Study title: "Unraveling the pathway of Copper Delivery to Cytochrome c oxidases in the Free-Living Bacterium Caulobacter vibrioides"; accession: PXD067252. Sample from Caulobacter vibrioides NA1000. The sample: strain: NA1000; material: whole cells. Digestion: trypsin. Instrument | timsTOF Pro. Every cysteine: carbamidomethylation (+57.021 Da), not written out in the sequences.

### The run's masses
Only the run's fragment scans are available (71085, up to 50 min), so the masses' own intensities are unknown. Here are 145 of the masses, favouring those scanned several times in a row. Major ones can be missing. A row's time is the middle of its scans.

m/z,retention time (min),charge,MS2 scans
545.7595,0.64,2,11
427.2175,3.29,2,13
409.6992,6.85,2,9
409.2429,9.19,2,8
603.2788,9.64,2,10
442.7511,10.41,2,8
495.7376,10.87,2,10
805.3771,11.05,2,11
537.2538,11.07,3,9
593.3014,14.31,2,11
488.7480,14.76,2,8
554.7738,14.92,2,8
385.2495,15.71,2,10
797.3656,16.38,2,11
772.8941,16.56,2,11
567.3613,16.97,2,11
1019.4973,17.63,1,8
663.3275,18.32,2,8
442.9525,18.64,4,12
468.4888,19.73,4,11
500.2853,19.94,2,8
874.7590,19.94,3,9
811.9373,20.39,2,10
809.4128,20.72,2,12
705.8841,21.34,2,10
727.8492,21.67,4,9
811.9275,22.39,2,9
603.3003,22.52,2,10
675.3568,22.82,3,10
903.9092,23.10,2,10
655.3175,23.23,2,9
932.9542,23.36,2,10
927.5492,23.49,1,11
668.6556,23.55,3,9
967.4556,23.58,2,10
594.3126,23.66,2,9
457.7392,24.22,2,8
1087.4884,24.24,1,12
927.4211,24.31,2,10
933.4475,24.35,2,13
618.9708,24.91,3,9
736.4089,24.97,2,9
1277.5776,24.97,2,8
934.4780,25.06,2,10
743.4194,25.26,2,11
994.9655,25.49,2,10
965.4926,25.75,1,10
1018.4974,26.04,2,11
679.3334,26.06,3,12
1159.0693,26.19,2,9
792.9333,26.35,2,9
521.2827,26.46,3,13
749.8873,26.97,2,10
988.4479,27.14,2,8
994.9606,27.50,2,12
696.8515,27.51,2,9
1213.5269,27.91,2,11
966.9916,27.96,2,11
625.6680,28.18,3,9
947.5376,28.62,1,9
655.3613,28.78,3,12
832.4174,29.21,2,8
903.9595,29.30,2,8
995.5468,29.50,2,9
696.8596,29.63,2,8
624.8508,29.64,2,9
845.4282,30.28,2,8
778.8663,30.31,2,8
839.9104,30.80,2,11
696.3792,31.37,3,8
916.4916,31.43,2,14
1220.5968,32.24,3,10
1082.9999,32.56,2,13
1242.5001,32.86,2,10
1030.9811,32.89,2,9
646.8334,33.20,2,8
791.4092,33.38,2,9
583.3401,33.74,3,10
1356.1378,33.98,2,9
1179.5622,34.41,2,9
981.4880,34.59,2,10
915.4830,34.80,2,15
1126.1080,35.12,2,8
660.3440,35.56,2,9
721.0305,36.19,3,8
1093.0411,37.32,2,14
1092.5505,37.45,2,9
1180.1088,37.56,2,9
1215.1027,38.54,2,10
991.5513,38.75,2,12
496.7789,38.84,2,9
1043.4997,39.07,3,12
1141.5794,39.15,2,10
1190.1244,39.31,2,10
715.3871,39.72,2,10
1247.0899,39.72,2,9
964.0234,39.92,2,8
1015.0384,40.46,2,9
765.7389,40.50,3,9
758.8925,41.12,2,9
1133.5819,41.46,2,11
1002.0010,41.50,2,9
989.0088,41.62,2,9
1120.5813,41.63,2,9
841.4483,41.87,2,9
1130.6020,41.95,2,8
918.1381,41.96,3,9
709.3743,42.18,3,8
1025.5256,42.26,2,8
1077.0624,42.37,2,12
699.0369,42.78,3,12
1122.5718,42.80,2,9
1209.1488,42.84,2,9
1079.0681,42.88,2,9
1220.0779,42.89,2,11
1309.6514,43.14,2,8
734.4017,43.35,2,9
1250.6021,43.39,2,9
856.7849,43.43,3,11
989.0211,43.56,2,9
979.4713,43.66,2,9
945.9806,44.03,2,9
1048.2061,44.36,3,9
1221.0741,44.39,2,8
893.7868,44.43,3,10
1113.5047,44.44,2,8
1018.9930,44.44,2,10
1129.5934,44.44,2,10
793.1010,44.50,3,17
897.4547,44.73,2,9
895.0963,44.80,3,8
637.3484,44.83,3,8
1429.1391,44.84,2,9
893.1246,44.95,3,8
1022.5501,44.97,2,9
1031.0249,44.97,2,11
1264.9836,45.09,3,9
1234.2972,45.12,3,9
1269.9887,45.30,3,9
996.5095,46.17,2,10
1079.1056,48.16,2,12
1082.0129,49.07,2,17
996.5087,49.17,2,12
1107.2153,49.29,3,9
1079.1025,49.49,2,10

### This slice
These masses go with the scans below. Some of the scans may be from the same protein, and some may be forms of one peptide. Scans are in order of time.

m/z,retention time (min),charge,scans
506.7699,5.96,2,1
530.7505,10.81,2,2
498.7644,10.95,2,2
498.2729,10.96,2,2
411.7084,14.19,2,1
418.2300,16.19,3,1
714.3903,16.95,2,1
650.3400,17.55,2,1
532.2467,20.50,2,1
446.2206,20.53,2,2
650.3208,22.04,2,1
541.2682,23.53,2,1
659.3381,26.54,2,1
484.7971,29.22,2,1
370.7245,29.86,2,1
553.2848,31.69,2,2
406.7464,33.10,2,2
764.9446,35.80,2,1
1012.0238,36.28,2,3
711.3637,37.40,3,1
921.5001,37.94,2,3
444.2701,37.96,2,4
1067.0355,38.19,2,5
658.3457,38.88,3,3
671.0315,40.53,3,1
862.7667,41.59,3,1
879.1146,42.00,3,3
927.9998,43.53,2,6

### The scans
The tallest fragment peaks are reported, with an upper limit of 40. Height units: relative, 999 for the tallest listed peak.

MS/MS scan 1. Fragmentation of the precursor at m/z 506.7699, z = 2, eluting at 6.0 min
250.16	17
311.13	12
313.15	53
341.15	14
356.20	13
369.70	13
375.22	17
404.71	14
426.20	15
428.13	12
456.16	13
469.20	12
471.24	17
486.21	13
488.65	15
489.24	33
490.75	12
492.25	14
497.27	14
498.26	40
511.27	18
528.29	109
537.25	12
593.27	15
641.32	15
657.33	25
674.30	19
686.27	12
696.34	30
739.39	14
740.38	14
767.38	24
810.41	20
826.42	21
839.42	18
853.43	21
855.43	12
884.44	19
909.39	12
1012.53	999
Interpretation: AAGREPGGAAR
Confidence: 99%
Could also be: none
Labelled peaks:
528.29 → y6
657.33 → y7
471.24 → y10^2
356.20 → b4
696.34 → b8
767.38 → b9
511.27 → y6-NH3
853.43 → y9-NH3
739.39 → a9
498.26 → prec-NH3^2
1012.53 → prec

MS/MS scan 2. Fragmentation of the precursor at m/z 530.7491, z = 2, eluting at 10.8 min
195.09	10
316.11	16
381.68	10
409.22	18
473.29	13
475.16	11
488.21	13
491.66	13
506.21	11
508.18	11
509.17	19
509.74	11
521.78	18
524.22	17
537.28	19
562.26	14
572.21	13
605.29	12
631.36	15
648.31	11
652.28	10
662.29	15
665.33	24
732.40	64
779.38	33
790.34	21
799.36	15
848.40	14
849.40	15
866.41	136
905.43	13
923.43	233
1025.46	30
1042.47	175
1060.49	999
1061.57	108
Interpretation: HGSNQQFSR
Confidence: 99%
Could also be: none
Labelled peaks:
409.22 → y3
537.28 → y4
665.33 → y5
779.38 → y6
866.41 → y7
923.43 → y8
195.09 → b2
524.22 → b5
652.28 → b6
799.36 → b7
648.31 → y5-NH3
381.68 → y6-NH3^2
848.40 → y7-H2O
849.40 → y7-NH3
905.43 → y8-H2O
506.21 → b5-H2O
1060.49 → prec

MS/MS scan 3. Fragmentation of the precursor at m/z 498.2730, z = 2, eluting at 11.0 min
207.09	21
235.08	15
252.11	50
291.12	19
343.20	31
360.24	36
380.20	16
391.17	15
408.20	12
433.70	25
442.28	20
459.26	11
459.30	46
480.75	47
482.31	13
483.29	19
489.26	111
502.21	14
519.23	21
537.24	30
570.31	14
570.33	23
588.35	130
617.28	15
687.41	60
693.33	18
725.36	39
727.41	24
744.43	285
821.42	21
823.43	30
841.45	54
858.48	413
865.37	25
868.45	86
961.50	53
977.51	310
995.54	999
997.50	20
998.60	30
Interpretation: HNGVEVGKR
Confidence: 99%
Could also be: none
Labelled peaks:
360.24 → y3
459.30 → y4
588.35 → y5
687.41 → y6
744.43 → y7
858.48 → y8
252.11 → b2
408.20 → b4
537.24 → b5
693.33 → b7
821.42 → b8
343.20 → y3-NH3
442.28 → y4-NH3
570.33 → y5-H2O
727.41 → y7-NH3
841.45 → y8-NH3
235.08 → b2-NH3
291.12 → b3-H2O
391.17 → b4-NH3
519.23 → b5-H2O
380.20 → a4
489.26 → prec-H2O^2
995.54 → prec

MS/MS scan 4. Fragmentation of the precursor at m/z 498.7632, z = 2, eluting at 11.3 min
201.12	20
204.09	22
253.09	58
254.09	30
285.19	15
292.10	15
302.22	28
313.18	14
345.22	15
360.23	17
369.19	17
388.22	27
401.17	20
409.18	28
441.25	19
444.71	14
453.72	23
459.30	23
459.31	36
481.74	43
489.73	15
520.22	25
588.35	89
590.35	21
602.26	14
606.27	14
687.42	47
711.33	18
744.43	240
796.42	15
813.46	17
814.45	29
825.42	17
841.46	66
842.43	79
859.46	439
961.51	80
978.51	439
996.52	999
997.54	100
Relative to scan 3, this peptide measures about 0.98 Da heavier. The peaks in common include that scan's y3, y4, y5, y6 and y7. Moved by the same mass: that scan's b2 to 253.09, b4 to 409.18, y8 to 859.46.
Interpretation: HN(deam)GVEVGKR
Confidence: 99%
Could also be: none
Labelled peaks:
360.23 → y3
459.30 → y4
588.35 → y5
687.42 → y6
744.43 → y7
859.46 → y8
253.09 → b2
409.18 → b4
841.46 → y8-H2O
842.43 → y8-NH3
520.22 → b5-H2O
996.52 → prec
285.19 → int(VGK)

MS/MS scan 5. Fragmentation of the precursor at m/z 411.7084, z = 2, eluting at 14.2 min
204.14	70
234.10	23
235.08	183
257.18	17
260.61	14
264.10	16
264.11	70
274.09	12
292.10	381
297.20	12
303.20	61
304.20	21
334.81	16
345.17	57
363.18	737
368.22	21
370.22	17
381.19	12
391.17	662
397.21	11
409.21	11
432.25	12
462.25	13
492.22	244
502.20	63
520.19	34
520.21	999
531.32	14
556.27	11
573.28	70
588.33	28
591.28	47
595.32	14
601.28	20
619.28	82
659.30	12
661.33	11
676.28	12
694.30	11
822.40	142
Interpretation: HN(-nh3)GVEVGK
Confidence: 60%
Could also be: another sequence or form - 40%
Labelled peaks:
204.14 → y2
303.20 → y3
432.25 → y4
588.33 → y6
235.08 → b2
292.10 → b3
391.17 → b4
520.21 → b5
260.61 → b5^2
619.28 → b6
274.09 → b3-H2O
502.20 → b5-H2O
264.11 → a3
363.18 → a4
492.22 → a5
591.28 → a6
822.40 → prec

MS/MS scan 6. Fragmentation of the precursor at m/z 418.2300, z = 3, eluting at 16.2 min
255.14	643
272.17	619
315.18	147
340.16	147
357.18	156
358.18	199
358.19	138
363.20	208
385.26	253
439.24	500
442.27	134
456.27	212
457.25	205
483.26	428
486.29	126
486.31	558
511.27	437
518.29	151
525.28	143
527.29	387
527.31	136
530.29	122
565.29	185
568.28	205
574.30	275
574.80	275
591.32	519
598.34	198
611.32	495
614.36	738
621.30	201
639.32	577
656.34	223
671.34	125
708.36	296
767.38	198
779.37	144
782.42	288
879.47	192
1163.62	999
Interpretation: AERPGQQTIPR
Confidence: 99%
Could also be: none
Labelled peaks:
272.17 → y2
385.26 → y3
486.31 → y4
614.36 → y5
591.32 → y10^2
357.18 → b3
511.27 → b5
639.32 → b6
767.38 → b7
255.14 → y2-NH3
363.20 → y6-NH3^2
782.42 → y7-NH3
879.47 → y8-NH3
518.29 → y9-NH3^2
1163.62 → y10-H2O
340.16 → b3-NH3
621.30 → b6-H2O
483.26 → a5

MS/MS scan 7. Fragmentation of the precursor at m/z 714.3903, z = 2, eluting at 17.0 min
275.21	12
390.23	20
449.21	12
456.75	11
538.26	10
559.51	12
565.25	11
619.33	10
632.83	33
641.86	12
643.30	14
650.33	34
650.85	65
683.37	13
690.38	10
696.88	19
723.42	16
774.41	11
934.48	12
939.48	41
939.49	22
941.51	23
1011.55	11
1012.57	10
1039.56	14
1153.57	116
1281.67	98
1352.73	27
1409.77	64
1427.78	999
Interpretation: FTVNRSPHVDKK
Confidence: 90%
Could also be: none
Labelled peaks:
275.21 → y2
390.23 → y3
939.48 → b8
1153.57 → b10
1281.67 → b11
1427.78 → prec

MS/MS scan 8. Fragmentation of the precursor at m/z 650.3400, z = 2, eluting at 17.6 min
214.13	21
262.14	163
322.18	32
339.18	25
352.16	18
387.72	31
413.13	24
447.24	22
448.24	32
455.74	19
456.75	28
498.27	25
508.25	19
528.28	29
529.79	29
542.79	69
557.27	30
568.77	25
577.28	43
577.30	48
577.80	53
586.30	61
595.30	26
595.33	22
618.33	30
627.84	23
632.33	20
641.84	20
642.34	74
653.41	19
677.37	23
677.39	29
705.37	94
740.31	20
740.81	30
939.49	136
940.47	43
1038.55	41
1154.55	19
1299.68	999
Interpretation: FTVNRSPHVDK
Confidence: 99%
Could also be: none
Labelled peaks:
262.14 → y2
498.27 → y4
595.33 → y5
618.33 → b5
705.37 → b6
939.49 → b8
1038.55 → b9
577.28 → b10^2
577.30 → y5-H2O
568.77 → b10-NH3^2
677.37 → a6
641.84 → prec-NH3^2
1299.68 → prec
352.16 → int(HVD)

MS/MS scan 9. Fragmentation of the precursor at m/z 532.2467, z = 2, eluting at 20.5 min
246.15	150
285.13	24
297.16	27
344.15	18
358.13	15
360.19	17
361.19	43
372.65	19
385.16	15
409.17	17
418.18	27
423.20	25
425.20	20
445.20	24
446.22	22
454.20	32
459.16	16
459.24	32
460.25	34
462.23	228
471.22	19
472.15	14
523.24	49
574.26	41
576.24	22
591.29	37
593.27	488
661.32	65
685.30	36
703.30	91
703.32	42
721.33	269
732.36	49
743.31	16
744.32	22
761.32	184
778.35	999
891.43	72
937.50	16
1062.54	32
Interpretation: GDIGQMTDAR
Confidence: 99%
Could also be: none
Labelled peaks:
246.15 → y2
361.19 → y3
462.23 → y4
593.27 → y5
721.33 → y6
778.35 → y7
891.43 → y8
446.22 → y8^2
471.22 → b5
703.30 → b7
344.15 → y3-NH3
445.20 → y4-NH3
576.24 → y5-NH3
703.32 → y6-H2O
761.32 → y7-NH3
454.20 → b5-NH3
685.30 → b7-H2O
523.24 → prec-H2O^2

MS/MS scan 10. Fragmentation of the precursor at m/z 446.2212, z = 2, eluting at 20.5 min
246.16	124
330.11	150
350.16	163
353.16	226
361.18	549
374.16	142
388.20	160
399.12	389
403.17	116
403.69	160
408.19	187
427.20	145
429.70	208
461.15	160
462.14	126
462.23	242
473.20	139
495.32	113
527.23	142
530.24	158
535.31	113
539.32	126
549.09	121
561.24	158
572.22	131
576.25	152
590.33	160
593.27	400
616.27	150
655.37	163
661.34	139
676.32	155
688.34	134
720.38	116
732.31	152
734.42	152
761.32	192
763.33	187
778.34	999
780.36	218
Compared with scan 9, the neutral mass is about 172.05 Da lighter. Shared peaks include scan 9's y2, y3, y4 and y5.
Interpretation: IGQMTDAR
Confidence: 99%
Could also be: none
Labelled peaks:
246.16 → y2
361.18 → y3
462.23 → y4
593.27 → y5
761.32 → y7-NH3

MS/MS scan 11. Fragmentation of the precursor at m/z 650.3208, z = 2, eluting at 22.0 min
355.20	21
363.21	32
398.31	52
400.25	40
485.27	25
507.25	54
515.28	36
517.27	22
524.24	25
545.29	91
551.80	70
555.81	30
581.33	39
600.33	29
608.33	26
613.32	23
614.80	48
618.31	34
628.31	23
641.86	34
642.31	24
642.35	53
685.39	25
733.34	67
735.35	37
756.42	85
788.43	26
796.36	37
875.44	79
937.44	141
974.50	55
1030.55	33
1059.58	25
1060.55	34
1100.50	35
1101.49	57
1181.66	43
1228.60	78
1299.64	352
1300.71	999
Interpretation: AKYGFTDDQVR
Confidence: 90%
Could also be: none
Labelled peaks:
517.27 → y4
733.34 → y6
937.44 → y8
1100.50 → y9
1228.60 → y10
614.80 → y10^2
363.21 → b3
1299.64 → prec

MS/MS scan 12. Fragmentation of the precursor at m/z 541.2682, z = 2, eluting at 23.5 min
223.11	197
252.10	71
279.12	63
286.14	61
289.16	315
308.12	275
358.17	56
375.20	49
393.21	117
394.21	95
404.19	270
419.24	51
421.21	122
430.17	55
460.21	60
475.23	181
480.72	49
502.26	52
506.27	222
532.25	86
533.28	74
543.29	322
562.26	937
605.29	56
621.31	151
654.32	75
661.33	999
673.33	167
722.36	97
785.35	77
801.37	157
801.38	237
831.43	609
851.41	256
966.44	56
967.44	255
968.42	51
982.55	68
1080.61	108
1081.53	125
Interpretation: SYGIVSAN(deam)GGR
Confidence: 99%
Could also be: none
Labelled peaks:
289.16 → y3
404.19 → y4
475.23 → y5
562.26 → y6
661.33 → y7
831.43 → y9
308.12 → b3
421.21 → b4
502.26 → b5-H2O
223.11 → a2
393.21 → a4
532.25 → prec-H2O^2
1081.53 → prec

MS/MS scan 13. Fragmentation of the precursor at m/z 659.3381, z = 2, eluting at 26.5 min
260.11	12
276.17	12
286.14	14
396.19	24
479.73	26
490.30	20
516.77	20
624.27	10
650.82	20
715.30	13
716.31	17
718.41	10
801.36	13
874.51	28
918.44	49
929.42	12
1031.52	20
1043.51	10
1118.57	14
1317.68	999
Interpretation: AGAEDRDITLTR
Confidence: 90%
Could also be: none
Labelled peaks:
276.17 → y2
490.30 → y4
718.41 → y6
874.51 → y7
1118.57 → y9
715.30 → b7
929.42 → b9
650.82 → prec-NH3^2
1317.68 → prec

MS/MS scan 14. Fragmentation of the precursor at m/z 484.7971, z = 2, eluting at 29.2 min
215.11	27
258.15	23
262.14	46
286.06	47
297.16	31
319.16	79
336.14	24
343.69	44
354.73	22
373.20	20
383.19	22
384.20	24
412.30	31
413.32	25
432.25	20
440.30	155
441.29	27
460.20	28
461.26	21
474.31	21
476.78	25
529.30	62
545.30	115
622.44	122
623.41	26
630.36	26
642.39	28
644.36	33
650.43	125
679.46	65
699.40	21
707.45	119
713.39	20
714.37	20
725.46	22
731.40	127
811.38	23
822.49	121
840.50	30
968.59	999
Interpretation: RLGLPLGDK
Confidence: 99%
Could also be: none
Labelled peaks:
262.14 → y2
319.16 → y3
432.25 → y4
529.30 → y5
642.39 → y6
699.40 → y7
440.30 → b4
650.43 → b6
707.45 → b7
822.49 → b8
412.30 → a4
622.44 → a6
679.46 → a7
968.59 → prec
383.19 → int(PLGD)

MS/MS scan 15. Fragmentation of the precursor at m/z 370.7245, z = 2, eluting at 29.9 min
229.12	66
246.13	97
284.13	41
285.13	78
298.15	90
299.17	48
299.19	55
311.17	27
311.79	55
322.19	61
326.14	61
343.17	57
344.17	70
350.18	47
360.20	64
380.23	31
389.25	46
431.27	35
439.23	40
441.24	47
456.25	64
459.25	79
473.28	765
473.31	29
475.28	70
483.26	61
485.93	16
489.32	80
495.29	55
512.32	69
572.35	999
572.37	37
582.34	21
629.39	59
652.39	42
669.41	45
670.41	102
Interpretation: no confident match

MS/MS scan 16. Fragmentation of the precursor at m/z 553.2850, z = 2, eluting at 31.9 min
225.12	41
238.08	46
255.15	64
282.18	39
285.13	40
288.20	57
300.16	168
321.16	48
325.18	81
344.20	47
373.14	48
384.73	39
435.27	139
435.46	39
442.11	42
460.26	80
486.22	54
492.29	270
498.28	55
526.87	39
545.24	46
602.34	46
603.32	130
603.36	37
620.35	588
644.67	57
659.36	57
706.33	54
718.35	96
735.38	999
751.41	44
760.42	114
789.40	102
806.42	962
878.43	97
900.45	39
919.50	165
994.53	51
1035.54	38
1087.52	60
Interpretation: ADLADQGFIR
Confidence: 99%
Could also be: none
Labelled peaks:
288.20 → y2
435.27 → y3
492.29 → y4
620.35 → y5
735.38 → y6
806.42 → y7
919.50 → y8
460.26 → y8^2
300.16 → b3
486.22 → b5
603.32 → y5-NH3
718.35 → y6-NH3
789.40 → y7-NH3

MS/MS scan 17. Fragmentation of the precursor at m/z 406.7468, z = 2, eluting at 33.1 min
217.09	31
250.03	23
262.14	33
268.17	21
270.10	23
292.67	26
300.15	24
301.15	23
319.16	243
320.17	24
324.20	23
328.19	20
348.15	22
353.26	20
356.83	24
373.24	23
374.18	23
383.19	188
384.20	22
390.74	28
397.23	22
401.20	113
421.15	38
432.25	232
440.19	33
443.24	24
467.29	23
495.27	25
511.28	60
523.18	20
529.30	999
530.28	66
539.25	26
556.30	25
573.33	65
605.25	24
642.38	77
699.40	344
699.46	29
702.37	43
Compared with scan 14, the neutral mass is about 156.10 Da lighter. The peaks in common include scan 14's y2, y3, y4, y5, y6 and y7.
Interpretation: LGLPLGDK
Confidence: 98%
Could also be: none
Labelled peaks:
262.14 → y2
319.16 → y3
432.25 → y4
529.30 → y5
642.38 → y6
699.40 → y7
301.15 → y3-H2O
511.28 → y5-H2O
383.19 → int(PLGD)

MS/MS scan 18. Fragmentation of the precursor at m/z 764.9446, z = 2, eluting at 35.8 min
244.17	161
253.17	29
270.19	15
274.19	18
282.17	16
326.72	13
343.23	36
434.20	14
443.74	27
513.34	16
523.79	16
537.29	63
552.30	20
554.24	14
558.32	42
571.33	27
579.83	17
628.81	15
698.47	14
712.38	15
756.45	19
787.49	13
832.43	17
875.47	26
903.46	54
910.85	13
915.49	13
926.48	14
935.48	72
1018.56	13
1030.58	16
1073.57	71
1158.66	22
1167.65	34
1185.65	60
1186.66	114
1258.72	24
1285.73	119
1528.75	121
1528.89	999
Interpretation: LRDFAAGTAIGIVPK
Confidence: 99%
Could also be: none
Labelled peaks:
244.17 → y2
343.23 → y3
513.34 → y5
270.19 → b2
832.43 → b8
903.46 → b9
1073.57 → b11
537.29 → b11^2
1186.66 → b12
1285.73 → b13
253.17 → b2-NH3
1158.66 → a12
1528.89 → prec

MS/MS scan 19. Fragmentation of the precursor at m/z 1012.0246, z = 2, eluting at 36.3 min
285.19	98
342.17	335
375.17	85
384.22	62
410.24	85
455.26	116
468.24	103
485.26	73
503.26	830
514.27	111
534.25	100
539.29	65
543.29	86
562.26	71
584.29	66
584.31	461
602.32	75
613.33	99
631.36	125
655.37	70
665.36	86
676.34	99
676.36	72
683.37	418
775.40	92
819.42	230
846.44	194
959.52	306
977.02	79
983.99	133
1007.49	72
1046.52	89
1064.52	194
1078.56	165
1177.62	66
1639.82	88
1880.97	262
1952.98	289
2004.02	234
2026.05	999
Interpretation: AAGIAAEVYLGTSGMKPQMK
Confidence: 99%
Could also be: none
Labelled peaks:
503.26 → y4
631.36 → y5
819.42 → y7
1007.49 → y9
1064.52 → y10
1177.62 → y11
1639.82 → y15
1880.97 → y18
384.22 → b5
455.26 → b6
584.31 → b7
683.37 → b8
846.44 → b9
959.52 → b10
1046.52 → y10-H2O
665.36 → b8-H2O

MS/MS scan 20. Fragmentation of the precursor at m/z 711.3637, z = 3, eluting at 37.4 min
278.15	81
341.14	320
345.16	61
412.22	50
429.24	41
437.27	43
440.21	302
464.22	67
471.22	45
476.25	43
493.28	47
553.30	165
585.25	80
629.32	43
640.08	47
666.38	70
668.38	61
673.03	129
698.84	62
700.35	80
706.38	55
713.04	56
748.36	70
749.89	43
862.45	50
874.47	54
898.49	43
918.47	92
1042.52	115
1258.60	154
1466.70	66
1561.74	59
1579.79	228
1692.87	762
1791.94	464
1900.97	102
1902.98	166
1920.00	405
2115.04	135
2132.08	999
Interpretation: DPQVLIAHPDQGINGIADMK
Confidence: 99%
Could also be: none
Labelled peaks:
278.15 → y2
464.22 → y4
748.36 → y7
918.47 → y9
1258.60 → y12
1466.70 → y14
1579.79 → y15
1692.87 → y16
1791.94 → y17
1920.00 → y18
673.03 → y19^3
341.14 → b3
440.21 → b4
553.30 → b5
666.38 → b6
874.47 → b8
749.89 → b14^2
1902.98 → y18-NH3
412.22 → a4
2132.08 → prec

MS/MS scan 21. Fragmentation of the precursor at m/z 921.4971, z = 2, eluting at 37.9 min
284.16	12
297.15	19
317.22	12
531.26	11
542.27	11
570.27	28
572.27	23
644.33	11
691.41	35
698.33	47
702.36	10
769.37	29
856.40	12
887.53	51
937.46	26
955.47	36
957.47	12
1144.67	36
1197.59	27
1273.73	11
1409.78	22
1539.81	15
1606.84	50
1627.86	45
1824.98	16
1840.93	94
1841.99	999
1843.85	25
Interpretation: TLSMHQASVPVFVQGLK
Confidence: 99%
Could also be: none
Labelled peaks:
317.22 → y3
691.41 → y6
887.53 → y8
1144.67 → y11
1409.78 → y13
1627.86 → y15
570.27 → b5
698.33 → b6
769.37 → b7
856.40 → b8
955.47 → b9
284.16 → b3-H2O
937.46 → b9-H2O
542.27 → a5
1841.99 → prec

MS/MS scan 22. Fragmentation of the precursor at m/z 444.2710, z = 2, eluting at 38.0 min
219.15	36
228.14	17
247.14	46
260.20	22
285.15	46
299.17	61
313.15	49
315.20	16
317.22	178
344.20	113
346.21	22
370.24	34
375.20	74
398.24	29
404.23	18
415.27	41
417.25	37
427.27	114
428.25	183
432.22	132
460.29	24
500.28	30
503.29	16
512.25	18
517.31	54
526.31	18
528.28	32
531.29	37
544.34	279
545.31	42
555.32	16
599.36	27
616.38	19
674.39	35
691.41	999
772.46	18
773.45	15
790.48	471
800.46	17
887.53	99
Interpretation: PVFVQGLK
Confidence: 99%
Could also be: none
Labelled peaks:
260.20 → y2
317.22 → y3
544.34 → y5
691.41 → y6
346.21 → y6^2
790.48 → y7
344.20 → b3
427.27 → y4-H2O
428.25 → y4-NH3
674.39 → y6-NH3
773.45 → y7-NH3
887.53 → prec
219.15 → int(VF-CO)
228.14 → int(VQ)
247.14 → int(VF)
285.15 → int(VQG)
299.17 → int(QGL)
375.20 → int(FVQ)
398.24 → int(VQGL)
432.22 → int(FVQG)

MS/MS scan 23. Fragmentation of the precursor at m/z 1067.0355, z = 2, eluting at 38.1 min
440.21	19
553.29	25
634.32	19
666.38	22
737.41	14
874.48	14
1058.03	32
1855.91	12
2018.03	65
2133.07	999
Against scan 20, this peptide measures about 0.99 Da heavier. The peaks in common include scan 20's b4, b5, b6 and b8.
Interpretation: DPQVLIAHPDQGIN(deam)GIADMK
Confidence: 75%
Could also be: DPQVLIAHPDQ(deam)GINGIADMK - 5%; another sequence or form - 20%
Labelled peaks (best match):
634.32 → y6
2018.03 → y19
440.21 → b4
553.29 → b5
666.38 → b6
737.41 → b7
874.48 → b8
1855.91 → b18
1058.03 → prec-H2O^2
2133.07 → prec

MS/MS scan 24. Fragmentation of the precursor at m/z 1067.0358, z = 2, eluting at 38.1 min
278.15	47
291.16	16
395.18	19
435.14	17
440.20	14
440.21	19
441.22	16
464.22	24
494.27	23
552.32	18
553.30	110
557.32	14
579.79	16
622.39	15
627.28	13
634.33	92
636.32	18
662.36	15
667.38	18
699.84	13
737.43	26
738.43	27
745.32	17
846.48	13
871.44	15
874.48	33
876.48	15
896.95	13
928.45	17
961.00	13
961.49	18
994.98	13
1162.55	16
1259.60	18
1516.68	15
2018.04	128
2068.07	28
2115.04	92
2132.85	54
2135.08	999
Against scan 20, the neutral mass is about 0.99 Da heavier. Recurring here: scan 20's b4, b5, b8, y2 and y4. Moved by the same mass: that scan's y12 to 1259.60.
Interpretation: DPQVLIAHPDQGIN(deam)GIADMK
Confidence: 95%
Could also be: none
Labelled peaks:
278.15 → y2
464.22 → y4
634.33 → y6
1162.55 → y11
1259.60 → y12
896.95 → y17^2
961.00 → y18^2
2018.04 → y19
440.21 → b4
553.30 → b5
737.43 → b7
874.48 → b8
636.32 → b12^2
928.45 → b18^2
846.48 → a8

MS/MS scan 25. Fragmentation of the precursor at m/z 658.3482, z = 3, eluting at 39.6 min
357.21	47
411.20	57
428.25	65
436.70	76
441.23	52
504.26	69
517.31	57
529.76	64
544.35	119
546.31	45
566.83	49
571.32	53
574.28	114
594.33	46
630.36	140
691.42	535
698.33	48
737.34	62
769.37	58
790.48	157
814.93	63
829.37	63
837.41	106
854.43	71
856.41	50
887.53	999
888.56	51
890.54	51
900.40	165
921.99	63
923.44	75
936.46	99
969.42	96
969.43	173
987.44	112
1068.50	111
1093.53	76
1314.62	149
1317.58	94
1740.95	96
Relative to scan 21, this peptide measures about 131.04 Da heavier. The peaks in common include scan 21's y6 and y8. Shifted by that mass: scan 21's b6 to 829.37 (b7 here), b7 to 900.40 (b8 here), b8 to 987.44 (b9 here).
Interpretation: MTLSMHQASVPVFVQGLK
Confidence: 90%
Could also be: none
Labelled peaks:
544.35 → y5
691.42 → y6
790.48 → y7
887.53 → y8
1740.95 → y16
829.37 → b7
900.40 → b8
987.44 → b9
428.25 → y4-NH3
969.42 → b9-H2O
1068.50 → b10-H2O
571.32 → int(PVFVQ)

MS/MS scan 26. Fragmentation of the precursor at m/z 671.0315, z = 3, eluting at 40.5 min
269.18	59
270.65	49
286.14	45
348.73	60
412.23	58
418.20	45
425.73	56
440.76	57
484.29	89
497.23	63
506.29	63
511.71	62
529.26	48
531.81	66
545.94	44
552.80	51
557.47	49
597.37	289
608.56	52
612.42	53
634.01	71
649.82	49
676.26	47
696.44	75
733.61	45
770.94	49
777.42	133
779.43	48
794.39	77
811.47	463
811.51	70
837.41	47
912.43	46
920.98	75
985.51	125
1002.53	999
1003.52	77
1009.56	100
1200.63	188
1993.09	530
Interpretation: RVLDIVDPTPQTVDALMK
Confidence: 90%
Could also be: none
Labelled peaks:
777.42 → y7
1002.53 → y9
1200.63 → y11
484.29 → b4
597.37 → b5
696.44 → b6
348.73 → b6^2
811.47 → b7
1009.56 → b9
985.51 → y9-NH3
649.82 → y12-NH3^2
286.14 → int(VDA)

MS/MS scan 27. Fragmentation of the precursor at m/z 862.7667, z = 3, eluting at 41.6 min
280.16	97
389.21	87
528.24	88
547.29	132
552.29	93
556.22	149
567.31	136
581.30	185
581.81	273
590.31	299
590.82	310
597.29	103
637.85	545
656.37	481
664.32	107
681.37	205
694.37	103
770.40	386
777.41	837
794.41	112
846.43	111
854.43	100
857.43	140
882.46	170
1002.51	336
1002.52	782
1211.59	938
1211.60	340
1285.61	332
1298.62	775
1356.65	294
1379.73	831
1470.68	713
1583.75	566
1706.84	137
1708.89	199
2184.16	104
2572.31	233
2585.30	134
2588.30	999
Interpretation: not identified
Some peaks fit a peptide that may have been co-isolated: LAEGHPYWPYAANLPQPEFGSLK, charge 3, m/z 862.43; its peaks: y7 777.41, y9 1002.52, b11 1285.61, b13 1470.68, b14 1583.75

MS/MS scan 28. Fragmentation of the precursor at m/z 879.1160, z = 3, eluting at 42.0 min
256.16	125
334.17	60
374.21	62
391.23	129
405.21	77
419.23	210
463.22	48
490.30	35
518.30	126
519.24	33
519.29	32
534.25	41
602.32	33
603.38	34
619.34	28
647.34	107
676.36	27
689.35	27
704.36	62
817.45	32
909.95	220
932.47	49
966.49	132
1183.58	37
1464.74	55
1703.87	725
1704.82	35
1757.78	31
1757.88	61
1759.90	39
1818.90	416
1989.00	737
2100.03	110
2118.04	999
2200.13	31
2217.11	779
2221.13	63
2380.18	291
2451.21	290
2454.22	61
Interpretation: AIAYVEGLDPAAFAGAEDRDITLTR
Confidence: 90%
Could also be: none
Labelled peaks:
490.30 → y4
603.38 → y5
1464.74 → y13
1703.87 → y16
1818.90 → y17
909.95 → y17^2
966.49 → y18^2
1989.00 → y19
2118.04 → y20
2217.11 → y21
2380.18 → y22
2451.21 → y23
256.16 → b3
419.23 → b4
518.30 → b5
647.34 → b6
704.36 → b7
817.45 → b8
932.47 → b9
2100.03 → y20-H2O
391.23 → a4
619.34 → a6
676.36 → a7
463.22 → int(AYVE)

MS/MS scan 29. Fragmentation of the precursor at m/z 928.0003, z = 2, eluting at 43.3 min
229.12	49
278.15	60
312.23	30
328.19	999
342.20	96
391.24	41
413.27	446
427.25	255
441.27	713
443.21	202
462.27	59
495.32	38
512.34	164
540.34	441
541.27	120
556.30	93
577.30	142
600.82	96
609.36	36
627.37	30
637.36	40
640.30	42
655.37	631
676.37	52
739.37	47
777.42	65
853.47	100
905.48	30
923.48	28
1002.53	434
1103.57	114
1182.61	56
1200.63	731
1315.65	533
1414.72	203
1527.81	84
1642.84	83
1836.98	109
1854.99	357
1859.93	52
Compared with scan 26, the neutral mass is about 156.09 Da lighter. The peaks in common include scan 26's y7, y9 and y11. Moved by the same mass: scan 26's b6 to 540.34 (b5 here), b9 to 853.47 (b8 here).
Interpretation: VLDIVDPTPQTVDALMK
Confidence: 99%
Could also be: none
Labelled peaks:
278.15 → y2
391.24 → y3
462.27 → y4
577.30 → y5
676.37 → y6
777.42 → y7
905.48 → y8
1002.53 → y9
1103.57 → y10
1200.63 → y11
600.82 → y11^2
1315.65 → y12
1414.72 → y13
1527.81 → y14
1642.84 → y15
328.19 → b3
441.27 → b4
540.34 → b5
655.37 → b6
853.47 → b8
1182.61 → y11-H2O
637.36 → b6-H2O
413.27 → a4
512.34 → a5
627.37 → a6
1854.99 → prec
229.12 → int(LD)
342.20 → int(LDI)
443.21 → int(DIVD)

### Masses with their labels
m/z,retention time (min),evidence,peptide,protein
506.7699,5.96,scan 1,AAGREPGGAAR,hisS
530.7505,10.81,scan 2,HGSNQQFSR,YjgP/YjgQ family membrane permease (A0A0H3C867)
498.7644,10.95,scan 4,HN(deam)GVEVGKR,DUF1993 domain-containing protein (A0A0H3CD32)
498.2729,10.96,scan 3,HNGVEVGKR,DUF1993 domain-containing protein (A0A0H3CD32)
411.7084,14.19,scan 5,HN(-nh3)GVEVGK (uncertain),"DUF1993 domain-containing protein (A0A0H3CD32), if the peptide is right"
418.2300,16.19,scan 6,AERPGQQTIPR,hisS
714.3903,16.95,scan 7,FTVNRSPHVDKK,rpsJ
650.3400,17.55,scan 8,FTVNRSPHVDK,rpsJ
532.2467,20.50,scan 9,GDIGQMTDAR,ABC transporter substrate-binding protein (A0A0H3CCW7)
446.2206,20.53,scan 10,IGQMTDAR,ABC transporter substrate-binding protein (A0A0H3CCW7)
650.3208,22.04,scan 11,AKYGFTDDQVR,ABC transporter substrate-binding protein (A0A0H3CCW7)
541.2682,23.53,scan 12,SYGIVSAN(deam)GGR,ABC transporter substrate-binding protein (A0A0H3CCW7)
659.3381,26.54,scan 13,AGAEDRDITLTR,DUF1993 domain-containing protein (A0A0H3CD32)
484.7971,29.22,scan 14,RLGLPLGDK,Abi superfamily/CAAX amino terminal protease (A0A0H3IC28)
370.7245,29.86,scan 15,no label,-
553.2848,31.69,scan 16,ADLADQGFIR,Biofilm formation and stress response factor BsmA (A0A0H3CAW2)
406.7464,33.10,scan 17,LGLPLGDK,Abi superfamily/CAAX amino terminal protease (A0A0H3IC28)
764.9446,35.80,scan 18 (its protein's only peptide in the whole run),LRDFAAGTAIGIVPK,TVP38/TMEM64 family membrane protein (A0A0H3C8D5) (rests on one peptide)
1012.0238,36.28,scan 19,AAGIAAEVYLGTSGMKPQMK,hisS
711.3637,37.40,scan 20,DPQVLIAHPDQGINGIADMK,ABC transporter substrate-binding protein (A0A0H3CCW7)
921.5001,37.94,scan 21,TLSMHQASVPVFVQGLK,DUF1993 domain-containing protein (A0A0H3CD32)
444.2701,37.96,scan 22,PVFVQGLK,DUF1993 domain-containing protein (A0A0H3CD32)
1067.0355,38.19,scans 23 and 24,DPQVLIAHPDQGIN(deam)GIADMK,ABC transporter substrate-binding protein (A0A0H3CCW7)
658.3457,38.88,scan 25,MTLSMHQASVPVFVQGLK,DUF1993 domain-containing protein (A0A0H3CD32)
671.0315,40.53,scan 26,RVLDIVDPTPQTVDALMK,rpsJ
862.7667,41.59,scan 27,no label,-
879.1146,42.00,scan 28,AIAYVEGLDPAAFAGAEDRDITLTR,DUF1993 domain-containing protein (A0A0H3CD32)
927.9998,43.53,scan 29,VLDIVDPTPQTVDALMK,rpsJ

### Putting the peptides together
- Scans 1, 6 and 19: 3 peptides of Histidine--tRNA ligase (hisS, Q9A2P3). These scans cover residues 372-382, 407-426 and 472-482 of its 495 residues.
- Scans 3, 4, 13, 21, 22, 25 and 28: 6 peptides of DUF1993 domain-containing protein (CCNA_03769, A0A0H3CD32). These scans cover residues 1-18, 96-120 and 154-162 of its 168 residues. Scan 5 may belong here too.
- Scans 7, 8, 26 and 29: 4 peptides of Small ribosomal subunit protein uS10 (rpsJ, B8H4D3). These scans cover residues 49-60 and 72-89 of its 102 residues.
- Scans 9, 10, 11, 12, 20, 23 and 24: 5 peptides of ABC transporter substrate-binding protein (CCNA_02716, A0A0H3CCW7). These scans cover residues 118-137, 157-167 and 281-301 of its 334 residues.
- Scans 14 and 17: 2 peptides of Abi superfamily/CAAX amino terminal protease (CCNA_03885, A0A0H3IC28). These scans cover residues 93-101 of its 216 residues.